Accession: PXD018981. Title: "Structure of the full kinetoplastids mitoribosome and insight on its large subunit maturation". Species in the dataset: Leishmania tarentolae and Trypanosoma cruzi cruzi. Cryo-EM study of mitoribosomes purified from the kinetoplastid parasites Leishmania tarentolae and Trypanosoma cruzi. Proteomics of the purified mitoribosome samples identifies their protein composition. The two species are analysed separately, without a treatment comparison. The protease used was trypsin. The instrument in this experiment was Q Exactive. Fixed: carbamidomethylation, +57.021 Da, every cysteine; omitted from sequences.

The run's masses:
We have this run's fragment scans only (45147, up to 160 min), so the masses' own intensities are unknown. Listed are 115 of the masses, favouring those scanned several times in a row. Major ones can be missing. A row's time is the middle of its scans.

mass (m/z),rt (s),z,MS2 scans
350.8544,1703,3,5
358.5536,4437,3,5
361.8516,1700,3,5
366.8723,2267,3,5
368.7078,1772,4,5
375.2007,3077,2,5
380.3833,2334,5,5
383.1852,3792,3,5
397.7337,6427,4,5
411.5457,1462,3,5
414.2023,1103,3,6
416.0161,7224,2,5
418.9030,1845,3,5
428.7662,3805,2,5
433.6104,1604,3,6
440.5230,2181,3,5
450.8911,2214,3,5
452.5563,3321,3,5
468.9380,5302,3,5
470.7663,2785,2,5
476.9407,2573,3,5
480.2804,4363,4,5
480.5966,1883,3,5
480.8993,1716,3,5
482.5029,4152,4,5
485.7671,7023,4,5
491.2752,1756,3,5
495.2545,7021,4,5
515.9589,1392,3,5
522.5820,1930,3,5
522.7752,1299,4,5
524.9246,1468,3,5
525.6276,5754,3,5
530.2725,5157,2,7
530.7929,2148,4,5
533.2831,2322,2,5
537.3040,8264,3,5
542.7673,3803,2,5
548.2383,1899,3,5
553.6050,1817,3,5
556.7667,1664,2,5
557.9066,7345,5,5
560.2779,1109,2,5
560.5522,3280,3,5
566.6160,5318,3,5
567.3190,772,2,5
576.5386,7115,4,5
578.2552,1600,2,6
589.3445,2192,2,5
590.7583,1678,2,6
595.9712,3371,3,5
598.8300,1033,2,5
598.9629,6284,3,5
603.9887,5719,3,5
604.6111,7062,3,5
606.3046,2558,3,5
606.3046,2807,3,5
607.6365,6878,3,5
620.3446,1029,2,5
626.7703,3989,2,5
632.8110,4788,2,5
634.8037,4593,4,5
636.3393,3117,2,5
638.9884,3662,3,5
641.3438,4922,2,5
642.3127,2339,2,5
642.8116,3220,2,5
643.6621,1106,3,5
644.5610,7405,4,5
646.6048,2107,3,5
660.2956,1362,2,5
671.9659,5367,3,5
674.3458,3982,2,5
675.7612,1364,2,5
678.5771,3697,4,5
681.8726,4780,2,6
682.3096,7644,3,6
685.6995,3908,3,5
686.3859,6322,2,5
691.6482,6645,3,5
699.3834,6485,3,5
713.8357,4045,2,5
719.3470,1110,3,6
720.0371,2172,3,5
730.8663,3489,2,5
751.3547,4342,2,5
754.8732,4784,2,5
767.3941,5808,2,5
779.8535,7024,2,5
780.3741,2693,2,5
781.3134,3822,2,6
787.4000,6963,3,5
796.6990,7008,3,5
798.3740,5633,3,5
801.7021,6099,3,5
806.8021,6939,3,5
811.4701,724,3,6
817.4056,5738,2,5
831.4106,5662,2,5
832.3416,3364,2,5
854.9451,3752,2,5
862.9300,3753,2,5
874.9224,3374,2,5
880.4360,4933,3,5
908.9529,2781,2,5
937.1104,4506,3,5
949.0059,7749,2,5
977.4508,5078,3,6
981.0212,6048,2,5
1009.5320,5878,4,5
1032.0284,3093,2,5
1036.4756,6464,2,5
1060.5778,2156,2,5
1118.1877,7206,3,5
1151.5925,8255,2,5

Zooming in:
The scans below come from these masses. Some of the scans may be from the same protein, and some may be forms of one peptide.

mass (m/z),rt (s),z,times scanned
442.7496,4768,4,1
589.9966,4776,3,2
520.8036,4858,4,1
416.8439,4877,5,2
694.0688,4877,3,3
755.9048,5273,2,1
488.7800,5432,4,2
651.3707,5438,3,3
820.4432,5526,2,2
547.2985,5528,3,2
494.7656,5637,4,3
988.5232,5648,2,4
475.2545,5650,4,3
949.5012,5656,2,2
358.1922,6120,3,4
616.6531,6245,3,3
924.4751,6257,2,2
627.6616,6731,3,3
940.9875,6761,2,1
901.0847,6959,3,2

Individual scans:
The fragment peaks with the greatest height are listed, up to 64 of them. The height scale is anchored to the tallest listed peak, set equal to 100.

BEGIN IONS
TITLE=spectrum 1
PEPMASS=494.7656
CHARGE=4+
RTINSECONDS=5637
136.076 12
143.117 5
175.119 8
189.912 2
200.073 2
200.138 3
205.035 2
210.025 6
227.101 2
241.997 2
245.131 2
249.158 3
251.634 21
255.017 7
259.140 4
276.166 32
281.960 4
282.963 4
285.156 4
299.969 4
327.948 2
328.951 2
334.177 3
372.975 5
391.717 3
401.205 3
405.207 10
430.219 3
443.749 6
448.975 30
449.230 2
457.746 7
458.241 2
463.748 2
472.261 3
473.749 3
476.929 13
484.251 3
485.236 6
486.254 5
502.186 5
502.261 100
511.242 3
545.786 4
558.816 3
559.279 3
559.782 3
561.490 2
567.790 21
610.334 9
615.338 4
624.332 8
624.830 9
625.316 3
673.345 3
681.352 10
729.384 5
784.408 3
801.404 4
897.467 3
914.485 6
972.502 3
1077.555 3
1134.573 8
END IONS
Assignment: KRQEQMLYGINIPETR
Assignment confidence: 0.99
Source protein: Uncharacterized protein (C3747_87g53, A0A2V2WLL9, Trypanosoma cruzi)
Fragment assignments:
- y4, 502.261
- y2, 276.166
- y4^2+, 251.634
- b9^2+, 567.790
- imm Y, 136.076
- b11^2+, 681.352
- y3, 405.207
- b10^2+ 13C, 624.830
- b9, 1134.573
- y1, 175.119
- b10^2+, 624.332
- b7^2+, 457.746
- b7, 914.485
- y4-NH3, 485.236
- y6, 729.384
- y2-NH3, 259.140
- b6, 801.404
- GIN internal, 285.156
- y5, 615.338
- b9-NH3^2+ 13C, 559.782
- b8, 1077.555
- b6^2+, 401.205
- b9-NH3^2+, 559.279
- b7-NH3, 897.467
- y4-H2O, 484.251
- LYG internal, 334.177
- b7-NH3^2+, 449.230
- PE internal, 227.101
- ML internal, 245.131

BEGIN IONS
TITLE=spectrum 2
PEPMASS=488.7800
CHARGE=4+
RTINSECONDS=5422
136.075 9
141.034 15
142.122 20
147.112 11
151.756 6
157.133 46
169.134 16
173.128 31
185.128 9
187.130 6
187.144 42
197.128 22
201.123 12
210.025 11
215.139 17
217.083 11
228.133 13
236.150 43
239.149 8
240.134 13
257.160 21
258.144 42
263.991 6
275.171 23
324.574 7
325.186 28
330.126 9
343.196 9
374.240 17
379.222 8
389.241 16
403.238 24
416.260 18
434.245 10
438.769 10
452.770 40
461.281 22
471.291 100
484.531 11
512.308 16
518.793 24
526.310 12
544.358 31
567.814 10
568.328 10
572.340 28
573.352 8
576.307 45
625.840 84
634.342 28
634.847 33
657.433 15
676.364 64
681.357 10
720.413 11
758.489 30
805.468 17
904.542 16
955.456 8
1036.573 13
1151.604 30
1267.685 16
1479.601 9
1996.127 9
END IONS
Assignment: ALKNLHGAVFTDLTPVQK
Assignment confidence: 0.99
Source protein: Uncharacterized protein (C3747_87g53, A0A2V2WLL9, Trypanosoma cruzi)
Fragment assignments:
- y4, 471.291
- a2, 157.133
- y4^2+, 236.150
- y2-NH3, 258.144
- LT-CO internal, 187.144
- b9^2+, 452.770
- b12^2+ 13C, 634.847
- b12^2+, 634.342
- PVQ internal, 325.186
- y5, 572.340
- b8^2+, 403.238
- y2, 275.171
- PV internal, 197.128
- y2-H2O, 257.160
- b8, 805.468
- y3, 374.240
- LT internal, 215.139
- b12, 1267.685
- b9, 904.542
- PV-CO internal, 169.134
- NL internal, 228.133
- b10^2+, 526.310
- y1, 147.112
- TD internal, 217.083
- b2, 185.128

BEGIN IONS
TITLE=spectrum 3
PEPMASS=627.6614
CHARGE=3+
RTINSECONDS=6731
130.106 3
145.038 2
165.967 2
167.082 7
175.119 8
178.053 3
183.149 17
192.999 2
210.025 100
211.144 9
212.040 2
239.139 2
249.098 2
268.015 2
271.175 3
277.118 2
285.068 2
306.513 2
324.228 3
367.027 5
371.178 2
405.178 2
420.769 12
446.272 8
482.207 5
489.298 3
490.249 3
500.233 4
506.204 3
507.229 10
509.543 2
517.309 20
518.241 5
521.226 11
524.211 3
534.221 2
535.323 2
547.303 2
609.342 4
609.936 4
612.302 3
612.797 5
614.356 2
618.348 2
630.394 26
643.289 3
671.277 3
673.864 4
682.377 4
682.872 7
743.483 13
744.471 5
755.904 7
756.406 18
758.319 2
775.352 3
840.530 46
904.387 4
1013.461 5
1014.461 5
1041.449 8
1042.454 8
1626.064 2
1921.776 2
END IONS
Assignment: [-17.0265]-QMKFEQEHPLLASALR
Assignment confidence: 0.99
Source protein: Uncharacterized protein (C3747_87g53, A0A2V2WLL9, Trypanosoma cruzi)
Fragment assignments:
- y8, 840.530
- y6, 630.394
- y5, 517.309
- PL-CO internal, 183.149
- y7, 743.483
- y8^2+, 420.769
- b8^2+, 521.226
- PL internal, 211.144
- b8 13C, 1042.454
- b8, 1041.449
- y1, 175.119
- y4, 446.272
- y13^2+, 755.904
- b4, 518.241
- y11-NH3^2+, 609.342
- b7, 904.387
- b4-H2O, 500.233
- y12^2+, 682.377
- a4, 490.249
- y9^2+, 489.298
- PLL internal, 324.228
- y2-NH3, 271.175
- EQEH internal, 524.211
- b6, 775.352
- FEQE internal, 534.221
- FEQ internal, 405.178
- b3, 371.178
- b6-NH3, 758.319
- FE internal, 277.118

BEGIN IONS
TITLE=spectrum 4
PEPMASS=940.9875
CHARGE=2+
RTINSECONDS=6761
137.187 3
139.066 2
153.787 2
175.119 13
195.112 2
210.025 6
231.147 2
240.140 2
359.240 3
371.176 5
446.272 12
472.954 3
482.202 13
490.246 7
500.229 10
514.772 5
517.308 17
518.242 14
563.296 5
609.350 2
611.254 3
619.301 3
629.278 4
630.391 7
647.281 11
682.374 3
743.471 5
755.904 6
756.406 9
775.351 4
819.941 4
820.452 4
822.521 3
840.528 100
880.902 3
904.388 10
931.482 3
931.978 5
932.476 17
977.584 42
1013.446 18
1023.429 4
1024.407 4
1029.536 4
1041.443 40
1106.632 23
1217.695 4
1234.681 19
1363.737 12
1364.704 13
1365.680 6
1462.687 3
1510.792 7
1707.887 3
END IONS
The same neutral mass as scan 3, in a different charge state. Recurring here: scan 3's y1, y4, y5, y6, y7, y8, y12^2+ and y13^2+.
Assignment: [-17.0265]-QMKFEQEHPLLASALR
Assignment confidence: 0.99
Source protein: Uncharacterized protein (C3747_87g53, A0A2V2WLL9, Trypanosoma cruzi)
Fragment assignments:
- y8, 840.528
- y9, 977.584
- b8, 1041.443
- y10, 1106.632
- y11, 1234.681
- a8, 1013.446
- precursor-NH3^2+, 932.476
- y5, 517.308
- b4, 518.242
- y1, 175.119
- y12, 1363.737
- y4, 446.272
- b5, 647.281
- b7, 904.388
- b4-H2O, 500.229
- y13^2+ 13C, 756.406
- y13, 1510.792
- a4, 490.246
- y6, 630.391
- y13^2+, 755.904
- y7, 743.471
- b3, 371.176
- precursor-H2O^2+, 931.978
- b8-NH3, 1024.407
- b8-H2O, 1023.429
- b6, 775.351
- b5-H2O, 629.278
- y14^2+, 819.941
- y3, 359.240
- y8-H2O, 822.521
- y12^2+, 682.374

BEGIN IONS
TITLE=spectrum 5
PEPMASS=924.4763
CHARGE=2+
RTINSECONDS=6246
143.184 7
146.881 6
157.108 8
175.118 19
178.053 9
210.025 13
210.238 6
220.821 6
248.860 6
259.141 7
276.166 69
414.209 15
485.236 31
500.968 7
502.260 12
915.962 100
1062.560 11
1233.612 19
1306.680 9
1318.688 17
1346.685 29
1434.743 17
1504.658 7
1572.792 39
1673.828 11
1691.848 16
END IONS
Compared with scan 1, the neutral mass is about 128.10 Da lighter. Recurring here: that scan's y1, y2 and y4.
Assignment: RQEQMLYGINIPETR
Assignment confidence: 0.99
Source protein: Uncharacterized protein (C3747_87g53, A0A2V2WLL9, Trypanosoma cruzi)
Fragment assignments:
- precursor-NH3^2+, 915.962
- y2, 276.166
- b13, 1572.792
- y4-NH3, 485.236
- b11, 1346.685
- b10, 1233.612
- y1, 175.118
- y12, 1434.743
- a11, 1318.688
- y14, 1691.848
- b3, 414.209
- y4, 502.260
- y9, 1062.560
- b14, 1673.828
- y11, 1306.680
- y1-H2O, 157.108
- y2-NH3, 259.141

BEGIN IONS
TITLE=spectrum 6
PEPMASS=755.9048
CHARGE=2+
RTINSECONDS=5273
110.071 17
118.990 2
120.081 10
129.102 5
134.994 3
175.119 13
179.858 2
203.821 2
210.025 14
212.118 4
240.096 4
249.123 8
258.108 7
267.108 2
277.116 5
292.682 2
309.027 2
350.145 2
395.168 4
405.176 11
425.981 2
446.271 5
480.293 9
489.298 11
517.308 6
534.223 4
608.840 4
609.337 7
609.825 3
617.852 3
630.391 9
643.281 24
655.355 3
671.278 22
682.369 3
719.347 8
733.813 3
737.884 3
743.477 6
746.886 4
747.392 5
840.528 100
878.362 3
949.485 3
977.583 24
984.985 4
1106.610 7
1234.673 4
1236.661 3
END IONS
Relative to scan 4, this peptide measures about 370.17 Da lighter. Shared peaks include scan 4's y4, y5, y6, y7, y8, y9, y11 and y12^2+. Moved by the same mass: that scan's b5 to 277.116 (b2 here), b6 to 405.176 (b3 here), b7 to 534.223 (b4 here), b8 to 671.278 (b5 here).
Assignment: FEQEHPLLASALR
Assignment confidence: 0.99
Source protein: Uncharacterized protein (C3747_87g53, A0A2V2WLL9, Trypanosoma cruzi)
Fragment assignments:
- y8, 840.528
- y9, 977.583
- a5, 643.281
- b5, 671.278
- imm H, 110.071
- y1, 175.119
- b3, 405.176
- y9^2+, 489.298
- imm F, 120.081
- y9-H2O^2+, 480.293
- y6, 630.391
- a2, 249.123
- EQ internal, 258.108
- y11-NH3^2+, 609.337
- y5, 517.308
- y7, 743.477
- y4, 446.271
- b2, 277.116
- precursor-NH3^2+, 747.392
- b4, 534.223
- EQ-H2O internal, 240.096
- QEH internal, 395.168
- y11, 1234.673
- y11-H2O^2+, 608.840
- y12^2+, 682.369
- y11^2+, 617.852
- EH internal, 267.108

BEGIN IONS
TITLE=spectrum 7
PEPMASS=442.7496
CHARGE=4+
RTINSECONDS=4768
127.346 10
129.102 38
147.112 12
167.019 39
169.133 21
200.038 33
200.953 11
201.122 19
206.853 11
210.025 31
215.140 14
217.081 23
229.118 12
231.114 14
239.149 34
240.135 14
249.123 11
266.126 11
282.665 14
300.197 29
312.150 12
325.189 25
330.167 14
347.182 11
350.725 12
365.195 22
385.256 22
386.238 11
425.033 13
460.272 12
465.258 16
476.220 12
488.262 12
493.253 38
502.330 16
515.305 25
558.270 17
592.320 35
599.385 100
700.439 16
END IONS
Assignment: NLHGAVFTDLTPVQKK
Assignment confidence: 0.99
Source protein: Uncharacterized protein (C3747_87g53, A0A2V2WLL9, Trypanosoma cruzi)
Fragment assignments:
- y5, 599.385
- b5, 493.253
- y1-H2O, 129.102
- b6, 592.320
- y5^2+, 300.197
- PVQ internal, 325.189
- y9^2+, 515.305
- TD internal, 217.081
- y3-H2O, 385.256
- b3, 365.195
- DL-CO internal, 201.122
- y6, 700.439
- y4, 502.330
- a5, 465.258
- FT-H2O internal, 231.114
- TDL internal, 330.167
- LT internal, 215.140
- y1, 147.112
- DL internal, 229.118
- y6^2+, 350.725
- b5-NH3, 476.220
- HGA internal, 266.126
- y3-NH3, 386.238
- FT internal, 249.123
- b3-H2O, 347.182

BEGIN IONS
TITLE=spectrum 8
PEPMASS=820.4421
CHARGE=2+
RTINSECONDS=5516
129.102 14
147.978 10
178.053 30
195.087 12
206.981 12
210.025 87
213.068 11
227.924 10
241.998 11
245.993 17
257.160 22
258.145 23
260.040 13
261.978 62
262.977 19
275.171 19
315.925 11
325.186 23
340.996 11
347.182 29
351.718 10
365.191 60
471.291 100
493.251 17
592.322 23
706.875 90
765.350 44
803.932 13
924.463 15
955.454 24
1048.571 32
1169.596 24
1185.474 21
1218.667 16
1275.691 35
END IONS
Relative to scan 7, this peptide measures about 128.10 Da lighter. Shared peaks include scan 7's b3, b5 and b6. Moved by the same mass: scan 7's y5 to 471.291 (y4 here).
Assignment: NLHGAVFTDLTPVQK
Assignment confidence: 0.99
Source protein: Uncharacterized protein (C3747_87g53, A0A2V2WLL9, Trypanosoma cruzi)
Fragment assignments:
- y4, 471.291
- y13^2+, 706.875
- b3, 365.191
- y12, 1275.691
- y9, 1048.571
- b3-H2O, 347.182
- b9, 955.454
- b11, 1169.596
- y2-NH3, 258.145
- b6, 592.322
- PVQ internal, 325.186
- y2-H2O, 257.160
- y2, 275.171
- b5, 493.251
- y11, 1218.667
- y1-H2O, 129.102
- HG internal, 195.087

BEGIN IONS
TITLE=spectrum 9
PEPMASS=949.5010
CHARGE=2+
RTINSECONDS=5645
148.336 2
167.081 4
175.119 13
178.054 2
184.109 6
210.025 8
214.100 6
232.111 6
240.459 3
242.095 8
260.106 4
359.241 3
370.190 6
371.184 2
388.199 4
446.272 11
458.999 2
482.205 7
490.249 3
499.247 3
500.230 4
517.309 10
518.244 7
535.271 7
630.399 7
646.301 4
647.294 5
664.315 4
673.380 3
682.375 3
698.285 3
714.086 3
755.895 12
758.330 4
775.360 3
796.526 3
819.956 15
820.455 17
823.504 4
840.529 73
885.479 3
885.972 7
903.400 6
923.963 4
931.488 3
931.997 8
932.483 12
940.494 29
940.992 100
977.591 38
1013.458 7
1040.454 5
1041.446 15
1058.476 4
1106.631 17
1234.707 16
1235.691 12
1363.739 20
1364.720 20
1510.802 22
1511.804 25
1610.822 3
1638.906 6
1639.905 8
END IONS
Compared with scan 3, the neutral mass is about 17.03 Da heavier. Recurring here: that scan's y1, y4, y5, y6, y8, y12^2+ and y13^2+. Shifted by that mass: that scan's b3 to 388.199, b4 to 535.271, b8 to 1058.476.
Assignment: QMKFEQEHPLLASALR
Assignment confidence: 0.99
Source protein: Uncharacterized protein (C3747_87g53, A0A2V2WLL9, Trypanosoma cruzi)
Fragment assignments:
- precursor-NH3^2+, 940.992
- y8, 840.529
- y9, 977.591
- precursor-H2O^2+, 940.494
- y13 13C, 1511.804
- y13, 1510.802
- y12, 1363.739
- y14^2+ 13C, 820.455
- y10, 1106.631
- y11, 1234.707
- y14^2+, 819.956
- b8-NH3, 1041.446
- y1, 175.119
- y13^2+, 755.895
- y4, 446.272
- y5, 517.309
- b2-H2O, 242.095
- y14 13C, 1639.905
- b4, 535.271
- y6, 630.399
- b4-NH3, 518.244
- y14, 1638.906
- b7-H2O, 903.400
- b3-H2O, 370.190
- a2, 232.111
- b8-H2O, 1040.454
- b5-NH3, 647.294
- b2, 260.106
- b5, 664.315
- b8, 1058.476
- b5-H2O, 646.301
- b3, 388.199
- y8-NH3, 823.504
- y15^2+, 885.479
- y3, 359.241
- b14, 1610.822
- y12^2+, 682.375

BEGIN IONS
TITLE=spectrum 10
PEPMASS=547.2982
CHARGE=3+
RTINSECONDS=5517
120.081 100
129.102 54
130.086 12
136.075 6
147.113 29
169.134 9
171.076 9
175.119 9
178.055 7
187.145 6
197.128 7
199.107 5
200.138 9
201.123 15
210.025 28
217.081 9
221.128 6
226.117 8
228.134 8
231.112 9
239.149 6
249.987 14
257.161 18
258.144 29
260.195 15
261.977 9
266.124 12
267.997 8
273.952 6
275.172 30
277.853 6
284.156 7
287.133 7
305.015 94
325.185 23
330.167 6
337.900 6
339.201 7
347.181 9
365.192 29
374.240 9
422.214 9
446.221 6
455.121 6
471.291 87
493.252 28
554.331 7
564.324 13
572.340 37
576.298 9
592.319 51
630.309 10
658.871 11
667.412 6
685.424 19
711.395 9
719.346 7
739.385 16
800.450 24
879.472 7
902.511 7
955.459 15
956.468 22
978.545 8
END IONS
The same neutral mass as scan 8, in a different charge state and at about the same time. Shared peaks include that scan's b3, b5, b6, b9, y2 and y4.
Assignment: NLHGAVFTDLTPVQK
Assignment confidence: 0.99
Source protein: Uncharacterized protein (C3747_87g53, A0A2V2WLL9, Trypanosoma cruzi)
Fragment assignments:
- imm F, 120.081
- y4, 471.291
- y1-H2O, 129.102
- b6, 592.319
- y5, 572.340
- y2, 275.172
- y1, 147.113
- y2-NH3, 258.144
- b3, 365.192
- b5, 493.252
- y7, 800.450
- PVQ internal, 325.185
- y6, 685.424
- y2-H2O, 257.161
- b7, 739.385
- b9, 955.459
- a6, 564.324
- HGA internal, 266.124
- y1-NH3, 130.086
- a2, 200.138
- a7, 711.395
- b4, 422.214
- PV-CO internal, 169.134
- TD internal, 217.081
- b3-H2O, 347.181
- y3, 374.240
- b11-H2O^2+, 576.298
- b2, 228.134
- y5-H2O, 554.331
- PV internal, 197.128
- y6-H2O, 667.412
- TDL internal, 330.167
- TP internal, 199.107

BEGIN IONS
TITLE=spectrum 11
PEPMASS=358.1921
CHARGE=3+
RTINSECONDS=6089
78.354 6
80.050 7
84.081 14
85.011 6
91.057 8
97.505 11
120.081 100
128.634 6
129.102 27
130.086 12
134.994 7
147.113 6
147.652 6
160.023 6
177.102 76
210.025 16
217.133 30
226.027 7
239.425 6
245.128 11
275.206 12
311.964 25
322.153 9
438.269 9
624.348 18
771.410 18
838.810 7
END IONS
Assignment: GFPFWYKK
Assignment confidence: 0.99
Source protein: Uncharacterized protein (C3747_87g53, A0A2V2WLL9, Trypanosoma cruzi)
Fragment assignments:
- imm F, 120.081
- a2, 177.102
- FP-CO internal, 217.133
- y1-H2O, 129.102
- y4, 624.348
- y5, 771.410
- imm K-NH3, 84.081
- y1-NH3, 130.086
- y2, 275.206
- FP internal, 245.128
- y3, 438.269
- y1, 147.113

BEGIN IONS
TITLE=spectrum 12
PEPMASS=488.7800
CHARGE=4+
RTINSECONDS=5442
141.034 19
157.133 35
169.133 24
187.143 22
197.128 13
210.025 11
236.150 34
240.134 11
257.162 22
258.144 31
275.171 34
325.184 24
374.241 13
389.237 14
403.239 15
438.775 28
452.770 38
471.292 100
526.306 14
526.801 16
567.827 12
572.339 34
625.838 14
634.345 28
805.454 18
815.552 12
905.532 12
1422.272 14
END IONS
The same precursor as scan 2 and at about the same time. Recurring here: that scan's b9^2+, b10^2+, b12^2+, y2, y3, y4, y4^2+ and y5.
Assignment: ALKNLHGAVFTDLTPVQK
Assignment confidence: 0.90
Source protein: Uncharacterized protein (C3747_87g53, A0A2V2WLL9, Trypanosoma cruzi)
Fragment assignments:
- y4, 471.292
- b9^2+, 452.770
- a2, 157.133
- y4^2+, 236.150
- y2, 275.171
- y5, 572.339
- y2-NH3, 258.144
- b12^2+, 634.345
- PV-CO internal, 169.133
- y2-H2O, 257.162
- b8^2+, 403.239
- b10^2+, 526.306
- b12-NH3^2+, 625.838
- PV internal, 197.128
- y3, 374.241
- b11-H2O^2+, 567.827

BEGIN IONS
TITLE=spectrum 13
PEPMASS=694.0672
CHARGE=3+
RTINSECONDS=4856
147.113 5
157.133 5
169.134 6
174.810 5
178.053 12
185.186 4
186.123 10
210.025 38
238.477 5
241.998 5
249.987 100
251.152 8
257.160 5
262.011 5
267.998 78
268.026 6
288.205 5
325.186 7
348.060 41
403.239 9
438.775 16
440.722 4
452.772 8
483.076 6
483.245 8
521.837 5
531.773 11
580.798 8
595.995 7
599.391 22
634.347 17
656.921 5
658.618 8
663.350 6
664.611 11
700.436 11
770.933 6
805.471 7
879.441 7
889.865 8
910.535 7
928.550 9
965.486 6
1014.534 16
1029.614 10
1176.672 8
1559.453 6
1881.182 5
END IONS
Against scan 2, this peptide measures about 128.09 Da heavier. The peaks in common include that scan's b8, b8^2+, b9^2+, b12^2+ and y1. Shifted by that mass: scan 2's y4 to 599.391 (y5 here), y5 to 700.436 (y6 here).
Assignment: ALKNLHGAVFTDLTPVQKK
Assignment confidence: 0.99
Source protein: Uncharacterized protein (C3747_87g53, A0A2V2WLL9, Trypanosoma cruzi)
Fragment assignments:
- y5, 599.391
- b12^2+, 634.347
- y6, 700.436
- y8, 928.550
- b8^2+, 403.239
- b9^2+, 452.772
- y10, 1176.672
- PVQ internal, 325.186
- b8, 805.471
- y8-H2O, 910.535
- y14^2+, 770.933
- a2, 157.133
- y1, 147.113

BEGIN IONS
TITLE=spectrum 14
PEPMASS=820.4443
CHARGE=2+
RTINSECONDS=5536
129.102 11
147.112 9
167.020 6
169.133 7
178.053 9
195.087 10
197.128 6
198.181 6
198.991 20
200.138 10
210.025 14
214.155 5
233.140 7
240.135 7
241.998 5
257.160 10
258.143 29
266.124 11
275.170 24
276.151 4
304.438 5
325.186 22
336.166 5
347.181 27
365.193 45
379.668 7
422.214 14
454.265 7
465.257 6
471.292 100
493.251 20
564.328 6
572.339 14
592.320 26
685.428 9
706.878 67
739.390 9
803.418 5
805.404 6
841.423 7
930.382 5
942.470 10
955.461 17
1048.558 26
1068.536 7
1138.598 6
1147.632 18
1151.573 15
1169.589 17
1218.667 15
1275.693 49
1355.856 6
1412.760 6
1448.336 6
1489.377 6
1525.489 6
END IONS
The same neutral mass as scan 10, at another charge and at about the same time. Recurring here: scan 10's b6, b7, b9, y1, y2, y4, y5 and y6.
Assignment: NLHGAVFTDLTPVQK
Assignment confidence: 0.99
Source protein: Uncharacterized protein (C3747_87g53, A0A2V2WLL9, Trypanosoma cruzi)
Fragment assignments:
- y4, 471.292
- y13^2+, 706.878
- y12, 1275.693
- b3, 365.193
- y2-NH3, 258.143
- b3-H2O, 347.181
- y9, 1048.558
- b6, 592.320
- y2, 275.170
- PVQ internal, 325.186
- b5, 493.251
- y10, 1147.632
- b9, 955.461
- b11, 1169.589
- b11-H2O, 1151.573
- y11, 1218.667
- b4, 422.214
- y5, 572.339
- HGA internal, 266.124
- y1-H2O, 129.102
- y2-H2O, 257.160
- a2, 200.138
- HG internal, 195.087
- y1, 147.112
- y6, 685.428
- b7, 739.390
- b10, 1068.536
- PV-CO internal, 169.133
- y4-NH3, 454.265
- a6, 564.328
- a5, 465.257
- y13, 1412.760
- PV internal, 197.128

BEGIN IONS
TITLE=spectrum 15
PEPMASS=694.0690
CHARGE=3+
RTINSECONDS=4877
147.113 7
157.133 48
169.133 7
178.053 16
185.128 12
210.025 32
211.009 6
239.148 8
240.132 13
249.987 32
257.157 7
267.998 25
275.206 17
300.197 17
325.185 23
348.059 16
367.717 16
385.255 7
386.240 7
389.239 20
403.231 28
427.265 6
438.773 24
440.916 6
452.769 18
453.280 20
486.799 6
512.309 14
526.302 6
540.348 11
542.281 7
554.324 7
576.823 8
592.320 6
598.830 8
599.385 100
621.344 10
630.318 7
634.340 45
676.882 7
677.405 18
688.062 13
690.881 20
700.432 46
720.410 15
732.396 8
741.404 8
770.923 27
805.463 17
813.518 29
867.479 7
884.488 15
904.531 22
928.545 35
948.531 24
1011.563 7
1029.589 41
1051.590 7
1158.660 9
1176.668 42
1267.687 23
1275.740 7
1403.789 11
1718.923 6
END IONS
Same precursor as scan 13 and at about the same time. Shared peaks include that scan's b9^2+, b12^2+, y1, y5, y6, y8, y10 and y14^2+.
Assignment: ALKNLHGAVFTDLTPVQKK
Assignment confidence: 0.99
Source protein: Uncharacterized protein (C3747_87g53, A0A2V2WLL9, Trypanosoma cruzi)
Fragment assignments:
- y5, 599.385
- a2, 157.133
- y6, 700.432
- b12^2+, 634.340
- y10, 1176.668
- y9, 1029.589
- y8, 928.545
- y7, 813.518
- b8^2+, 403.231
- y14^2+, 770.923
- y17^2+, 948.531
- b12, 1267.687
- PVQ internal, 325.185
- b9, 904.531
- b13^2+, 690.881
- PVQK internal, 453.280
- b6, 677.405
- b9^2+, 452.769
- b8, 805.463
- y2, 275.206
- y5^2+, 300.197
- b7^2+, 367.717
- y16^2+, 884.488
- precursor-H2O^3+, 688.062
- b2, 185.128
- b5, 540.348
- y13, 1403.789
- y10-H2O, 1158.660
- b14-H2O^2+, 732.396
- b11^2+, 576.823
- b14^2+, 741.404
- b10, 1051.590
- y11, 1275.740
- y3-H2O, 385.255
- y3-NH3, 386.240
- QK internal, 257.157
- y1, 147.113
- b4, 427.265
- b10^2+, 526.302

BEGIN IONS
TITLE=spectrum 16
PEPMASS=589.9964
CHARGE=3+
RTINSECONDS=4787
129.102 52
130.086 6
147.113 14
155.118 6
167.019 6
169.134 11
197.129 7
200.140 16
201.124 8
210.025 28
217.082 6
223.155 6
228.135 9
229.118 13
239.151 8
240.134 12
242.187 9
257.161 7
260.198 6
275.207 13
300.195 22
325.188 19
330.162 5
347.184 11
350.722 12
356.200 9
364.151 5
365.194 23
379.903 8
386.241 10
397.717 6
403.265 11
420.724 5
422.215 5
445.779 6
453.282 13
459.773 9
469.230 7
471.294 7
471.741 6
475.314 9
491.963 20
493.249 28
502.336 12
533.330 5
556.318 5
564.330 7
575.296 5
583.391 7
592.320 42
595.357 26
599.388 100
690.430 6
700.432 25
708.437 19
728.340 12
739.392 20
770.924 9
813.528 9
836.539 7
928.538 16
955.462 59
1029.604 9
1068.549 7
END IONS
The same neutral mass as scan 7, in a different charge state and at about the same time. Shared peaks include that scan's b5, b6, y1, y4, y5, y5^2+, y6 and y6^2+.
Assignment: NLHGAVFTDLTPVQKK
Assignment confidence: 0.99
Source protein: Uncharacterized protein (C3747_87g53, A0A2V2WLL9, Trypanosoma cruzi)
Fragment assignments:
- y5, 599.388
- b9, 955.462
- y1-H2O, 129.102
- b6, 592.320
- b5, 493.249
- y6, 700.432
- b3, 365.194
- y5^2+, 300.195
- b7, 739.392
- PVQ internal, 325.188
- y8, 928.538
- a2, 200.140
- y1, 147.113
- DL internal, 229.118
- y2, 275.207
- PVQK internal, 453.282
- y6^2+, 350.722
- y4, 502.336
- PV-CO internal, 169.134
- b3-H2O, 347.184
- y3, 403.265
- y3-NH3, 386.241
- y14^2+, 770.924
- y7, 813.528
- b2, 228.135
- y9, 1029.604
- DL-CO internal, 201.124
- QK internal, 257.161
- b10, 1068.549
- PV internal, 197.129
- b9-H2O^2+, 469.230
- y1-NH3, 130.086
- TD internal, 217.082
- FTD internal, 364.151
- b8^2+, 420.724
- b4, 422.215
- b6-NH3, 575.296

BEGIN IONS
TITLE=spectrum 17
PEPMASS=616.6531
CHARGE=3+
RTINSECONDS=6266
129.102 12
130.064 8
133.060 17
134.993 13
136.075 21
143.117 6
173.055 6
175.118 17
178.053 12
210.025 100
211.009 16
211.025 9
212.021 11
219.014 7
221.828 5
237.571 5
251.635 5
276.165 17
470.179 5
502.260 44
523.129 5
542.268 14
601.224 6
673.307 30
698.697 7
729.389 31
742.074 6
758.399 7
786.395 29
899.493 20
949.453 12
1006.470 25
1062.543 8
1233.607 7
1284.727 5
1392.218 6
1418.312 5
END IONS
The same neutral mass as scan 5, at another charge and at about the same time. Recurring here: that scan's b10, y1, y2, y4 and y9.
Assignment: RQEQMLYGINIPETR
Assignment confidence: 0.99
Source protein: Uncharacterized protein (C3747_87g53, A0A2V2WLL9, Trypanosoma cruzi)
Fragment assignments:
- y4, 502.260
- y6, 729.389
- b5, 673.307
- b6, 786.395
- b8, 1006.470
- imm Y, 136.075
- y8, 899.493
- y2, 276.165
- y1, 175.118
- b4, 542.268
- b7, 949.453
- y9, 1062.543
- b10, 1233.607
- a6, 758.399
- y4^2+, 251.635

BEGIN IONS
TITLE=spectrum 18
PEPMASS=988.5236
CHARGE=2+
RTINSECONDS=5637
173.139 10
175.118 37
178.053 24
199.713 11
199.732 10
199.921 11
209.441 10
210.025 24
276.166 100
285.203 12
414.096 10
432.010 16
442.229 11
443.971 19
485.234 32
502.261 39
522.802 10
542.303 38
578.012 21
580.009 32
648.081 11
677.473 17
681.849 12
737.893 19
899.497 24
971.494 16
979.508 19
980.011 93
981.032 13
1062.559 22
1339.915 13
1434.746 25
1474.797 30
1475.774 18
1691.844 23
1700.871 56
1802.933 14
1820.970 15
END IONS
The same neutral mass as scan 1, in a different charge state and at about the same time. Shared peaks include that scan's y1, y2 and y4.
Assignment: KRQEQMLYGINIPETR
Assignment confidence: 0.90
Source protein: Uncharacterized protein (C3747_87g53, A0A2V2WLL9, Trypanosoma cruzi)
Fragment assignments:
- y2, 276.166
- precursor-NH3^2+, 980.011
- b14, 1700.871
- y4, 502.261
- b4, 542.303
- y1, 175.118
- y4-NH3, 485.234
- b12, 1474.797
- y12, 1434.746
- y8, 899.497
- y14, 1691.844
- y9, 1062.559
- b12^2+, 737.893
- precursor-H2O^2+, 979.508
- b2, 285.203

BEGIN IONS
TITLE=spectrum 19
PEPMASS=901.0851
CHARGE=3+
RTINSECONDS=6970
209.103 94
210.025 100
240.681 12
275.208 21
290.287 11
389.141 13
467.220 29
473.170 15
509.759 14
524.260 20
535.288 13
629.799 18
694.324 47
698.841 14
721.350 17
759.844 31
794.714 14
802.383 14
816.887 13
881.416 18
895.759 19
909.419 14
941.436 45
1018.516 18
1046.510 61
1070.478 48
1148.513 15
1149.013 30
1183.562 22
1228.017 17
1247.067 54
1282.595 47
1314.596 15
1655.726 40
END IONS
Assignment: HAYGNRFSIPDEMLEGYGEEMKK
Assignment confidence: 0.99
Source protein: Uncharacterized protein (C3747_87g53, A0A2V2WLL9, Trypanosoma cruzi)
Fragment assignments:
- b2, 209.103
- b9, 1046.510
- y21^2+, 1247.067
- y9, 1070.478
- y22^2+, 1282.595
- b12^2+, 694.324
- y8, 941.436
- y14, 1655.726
- b13^2+, 759.844
- b20^2+ 13C, 1149.013
- b8^2+, 467.220
- y10, 1183.562
- y2, 275.208
- a9, 1018.516
- b11^2+, 629.799
- y6, 721.350
- PDEM internal, 473.170
- y11, 1314.596
- b20^2+, 1148.513
- b16^2+, 909.419
- y4, 535.288

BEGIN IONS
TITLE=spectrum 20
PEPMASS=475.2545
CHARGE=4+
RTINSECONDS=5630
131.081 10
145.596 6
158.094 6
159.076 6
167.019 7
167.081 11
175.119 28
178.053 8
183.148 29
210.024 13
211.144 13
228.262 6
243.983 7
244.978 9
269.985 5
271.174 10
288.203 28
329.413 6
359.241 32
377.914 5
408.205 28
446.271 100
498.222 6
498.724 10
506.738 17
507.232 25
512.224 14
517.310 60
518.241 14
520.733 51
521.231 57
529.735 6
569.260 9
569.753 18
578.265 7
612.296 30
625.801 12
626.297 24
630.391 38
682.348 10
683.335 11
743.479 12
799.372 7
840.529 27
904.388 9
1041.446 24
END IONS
Same neutral mass as scan 9, at another charge and at about the same time. Shared peaks include that scan's y1, y3, y4, y5, y6 and y8.
Assignment: QMKFEQEHPLLASALR
Assignment confidence: 0.99
Source protein: Uncharacterized protein (C3747_87g53, A0A2V2WLL9, Trypanosoma cruzi)
Fragment assignments:
- y4, 446.271
- y5, 517.310
- b8-NH3^2+, 521.231
- b8-H2O^2+, 520.733
- y6, 630.391
- y3, 359.241
- PL-CO internal, 183.148
- y1, 175.119
- y2, 288.203
- y8, 840.529
- b10-NH3^2+, 626.297
- b8-NH3, 1041.446
- b9-NH3^2+, 569.753
- b4-NH3, 518.241
- PL internal, 211.144
- y7, 743.479
- b10-H2O^2+, 625.801
- b11-H2O^2+, 682.348
- AS-CO internal, 131.081
- y2-NH3, 271.174
- b9-H2O^2+, 569.260
- b7-NH3, 904.388
- b9^2+, 578.265
- AS internal, 159.076
- b8^2+, 529.735
- y1-NH3, 158.094

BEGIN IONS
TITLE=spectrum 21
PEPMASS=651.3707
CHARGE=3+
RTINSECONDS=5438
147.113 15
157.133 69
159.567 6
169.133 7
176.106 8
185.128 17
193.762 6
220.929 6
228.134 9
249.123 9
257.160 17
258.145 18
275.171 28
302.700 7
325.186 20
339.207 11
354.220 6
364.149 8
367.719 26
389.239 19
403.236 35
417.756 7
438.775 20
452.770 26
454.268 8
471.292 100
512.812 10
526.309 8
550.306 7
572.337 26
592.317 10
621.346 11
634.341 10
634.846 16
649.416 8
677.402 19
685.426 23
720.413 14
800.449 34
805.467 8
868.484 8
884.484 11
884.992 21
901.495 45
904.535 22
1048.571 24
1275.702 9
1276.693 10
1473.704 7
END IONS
The same neutral mass as scan 2, at another charge and at about the same time. Shared peaks include scan 2's b9, b9^2+, b10^2+, b12^2+, y1, y2, y4 and y5.
Assignment: ALKNLHGAVFTDLTPVQK
Assignment confidence: 0.99
Source protein: Uncharacterized protein (C3747_87g53, A0A2V2WLL9, Trypanosoma cruzi)
Fragment assignments:
- y4, 471.292
- a2, 157.133
- y8, 901.495
- b8^2+, 403.236
- y7, 800.449
- y2, 275.171
- b7^2+, 367.719
- y5, 572.337
- b9^2+, 452.770
- y9, 1048.571
- y6, 685.426
- b9, 904.535
- y16^2+ 13C, 884.992
- PVQ internal, 325.186
- b6, 677.402
- y2-NH3, 258.145
- b2, 185.128
- y2-H2O, 257.160
- y1, 147.113
- b6^2+, 339.207
- y16^2+, 884.484
- b12^2+, 634.341
- FT internal, 249.123
- NL internal, 228.134
- y12, 1275.702
- b8, 805.467
- b10^2+, 526.309
- a6, 649.416
- y4-NH3, 454.268
- FTD internal, 364.149

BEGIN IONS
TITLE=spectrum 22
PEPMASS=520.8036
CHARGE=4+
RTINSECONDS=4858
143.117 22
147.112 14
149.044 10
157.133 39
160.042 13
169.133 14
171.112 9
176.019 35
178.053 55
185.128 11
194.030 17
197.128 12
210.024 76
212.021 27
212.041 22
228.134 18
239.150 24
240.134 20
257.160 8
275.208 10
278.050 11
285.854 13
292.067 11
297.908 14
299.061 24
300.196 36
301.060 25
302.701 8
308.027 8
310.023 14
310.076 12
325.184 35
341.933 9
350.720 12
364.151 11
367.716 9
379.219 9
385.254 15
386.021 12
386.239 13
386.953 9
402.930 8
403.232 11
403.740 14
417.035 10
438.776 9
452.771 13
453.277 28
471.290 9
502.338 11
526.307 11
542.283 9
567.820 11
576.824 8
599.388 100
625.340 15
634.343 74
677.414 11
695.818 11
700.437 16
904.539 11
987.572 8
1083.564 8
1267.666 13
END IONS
The same neutral mass as scan 15, at another charge and at about the same time. The peaks in common include that scan's b11^2+, b12, b12^2+, y1, y2, y5, y5^2+ and y6.
Assignment: ALKNLHGAVFTDLTPVQKK
Assignment confidence: 0.99
Source protein: Uncharacterized protein (C3747_87g53, A0A2V2WLL9, Trypanosoma cruzi)
Fragment assignments:
- y5, 599.388
- b12^2+, 634.343
- a2, 157.133
- y5^2+, 300.196
- GAV internal, 228.134
- y6, 700.437
- b12-H2O^2+, 625.340
- y3-H2O, 385.254
- y1, 147.112
- y3-NH3, 386.239
- b12, 1267.666
- b9^2+, 452.771
- y6^2+, 350.720
- b8^2+, 403.232
- FTD internal, 364.151
- y4, 502.338
- b6, 677.414
- b2, 185.128
- b11-H2O^2+, 567.820
- b9, 904.539
- b10^2+, 526.307
- y2, 275.208
- b7^2+, 367.716
- b11^2+, 576.824

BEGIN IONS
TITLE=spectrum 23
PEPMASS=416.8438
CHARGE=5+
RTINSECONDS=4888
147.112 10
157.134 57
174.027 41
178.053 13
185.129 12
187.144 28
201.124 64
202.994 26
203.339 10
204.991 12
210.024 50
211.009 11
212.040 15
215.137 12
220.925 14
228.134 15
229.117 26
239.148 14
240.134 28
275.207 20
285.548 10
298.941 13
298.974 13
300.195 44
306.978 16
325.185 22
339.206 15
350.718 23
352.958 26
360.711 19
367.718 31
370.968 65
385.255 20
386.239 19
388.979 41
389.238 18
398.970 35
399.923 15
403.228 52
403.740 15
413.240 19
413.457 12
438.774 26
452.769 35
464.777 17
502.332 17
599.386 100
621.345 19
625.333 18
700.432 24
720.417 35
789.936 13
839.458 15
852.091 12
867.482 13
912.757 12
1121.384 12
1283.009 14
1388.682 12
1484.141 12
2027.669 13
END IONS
The same neutral mass as scan 15, in a different charge state and at about the same time. The peaks in common include scan 15's b7^2+, b8^2+, b9^2+, y1, y2, y5, y5^2+ and y6.
Assignment: ALKNLHGAVFTDLTPVQKK
Assignment confidence: 0.99
Source protein: Uncharacterized protein (C3747_87g53, A0A2V2WLL9, Trypanosoma cruzi)
Fragment assignments:
- y5, 599.386
- a2, 157.134
- b8^2+, 403.228
- y5^2+, 300.195
- b9^2+, 452.769
- b7^2+, 367.718
- y6, 700.432
- y6^2+, 350.718
- PVQ internal, 325.185
- y2, 275.207
- y3-H2O, 385.255
- precursor-H2O^5+, 413.240
- y3-NH3, 386.239
- b12-H2O^2+, 625.333
- y8^2+, 464.777
- y4, 502.332
- b6^2+, 339.206
- b16^2+, 839.458
- GAV internal, 228.134
- b15^2+, 789.936
- b2, 185.129
- y1, 147.112

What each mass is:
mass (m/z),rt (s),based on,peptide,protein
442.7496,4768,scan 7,NLHGAVFTDLTPVQKK,Uncharacterized protein (A0A2V2WLL9)
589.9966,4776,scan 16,NLHGAVFTDLTPVQKK,Uncharacterized protein (A0A2V2WLL9)
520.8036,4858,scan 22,ALKNLHGAVFTDLTPVQKK,Uncharacterized protein (A0A2V2WLL9)
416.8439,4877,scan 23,ALKNLHGAVFTDLTPVQKK,Uncharacterized protein (A0A2V2WLL9)
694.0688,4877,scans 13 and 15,ALKNLHGAVFTDLTPVQKK,Uncharacterized protein (A0A2V2WLL9)
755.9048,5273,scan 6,FEQEHPLLASALR,Uncharacterized protein (A0A2V2WLL9)
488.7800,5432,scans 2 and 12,ALKNLHGAVFTDLTPVQK,Uncharacterized protein (A0A2V2WLL9)
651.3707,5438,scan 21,ALKNLHGAVFTDLTPVQK,Uncharacterized protein (A0A2V2WLL9)
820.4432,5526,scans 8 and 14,NLHGAVFTDLTPVQK,Uncharacterized protein (A0A2V2WLL9)
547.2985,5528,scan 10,NLHGAVFTDLTPVQK,Uncharacterized protein (A0A2V2WLL9)
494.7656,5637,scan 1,KRQEQMLYGINIPETR,Uncharacterized protein (A0A2V2WLL9)
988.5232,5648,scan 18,KRQEQMLYGINIPETR,Uncharacterized protein (A0A2V2WLL9)
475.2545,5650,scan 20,QMKFEQEHPLLASALR,Uncharacterized protein (A0A2V2WLL9)
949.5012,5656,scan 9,QMKFEQEHPLLASALR,Uncharacterized protein (A0A2V2WLL9)
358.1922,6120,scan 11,GFPFWYKK,Uncharacterized protein (A0A2V2WLL9)
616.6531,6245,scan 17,RQEQMLYGINIPETR,Uncharacterized protein (A0A2V2WLL9)
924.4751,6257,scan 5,RQEQMLYGINIPETR,Uncharacterized protein (A0A2V2WLL9)
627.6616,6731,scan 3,[-17.0265]-QMKFEQEHPLLASALR,Uncharacterized protein (A0A2V2WLL9)
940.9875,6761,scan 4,[-17.0265]-QMKFEQEHPLLASALR,Uncharacterized protein (A0A2V2WLL9)
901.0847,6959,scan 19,HAYGNRFSIPDEMLEGYGEEMKK,Uncharacterized protein (A0A2V2WLL9)

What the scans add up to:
- Scans 1, 2, 3, 4, 5, 6, 7, 8, 9, 10, 11, 12, 13, 14, 15, 16, 17, 18, 19, 20, 21, 22 and 23: 10 peptides of Uncharacterized protein (C3747_87g53, A0A2V2WLL9, Trypanosoma cruzi). These scans cover residues 95-144, 152-159 and 165-187 of its 429 residues.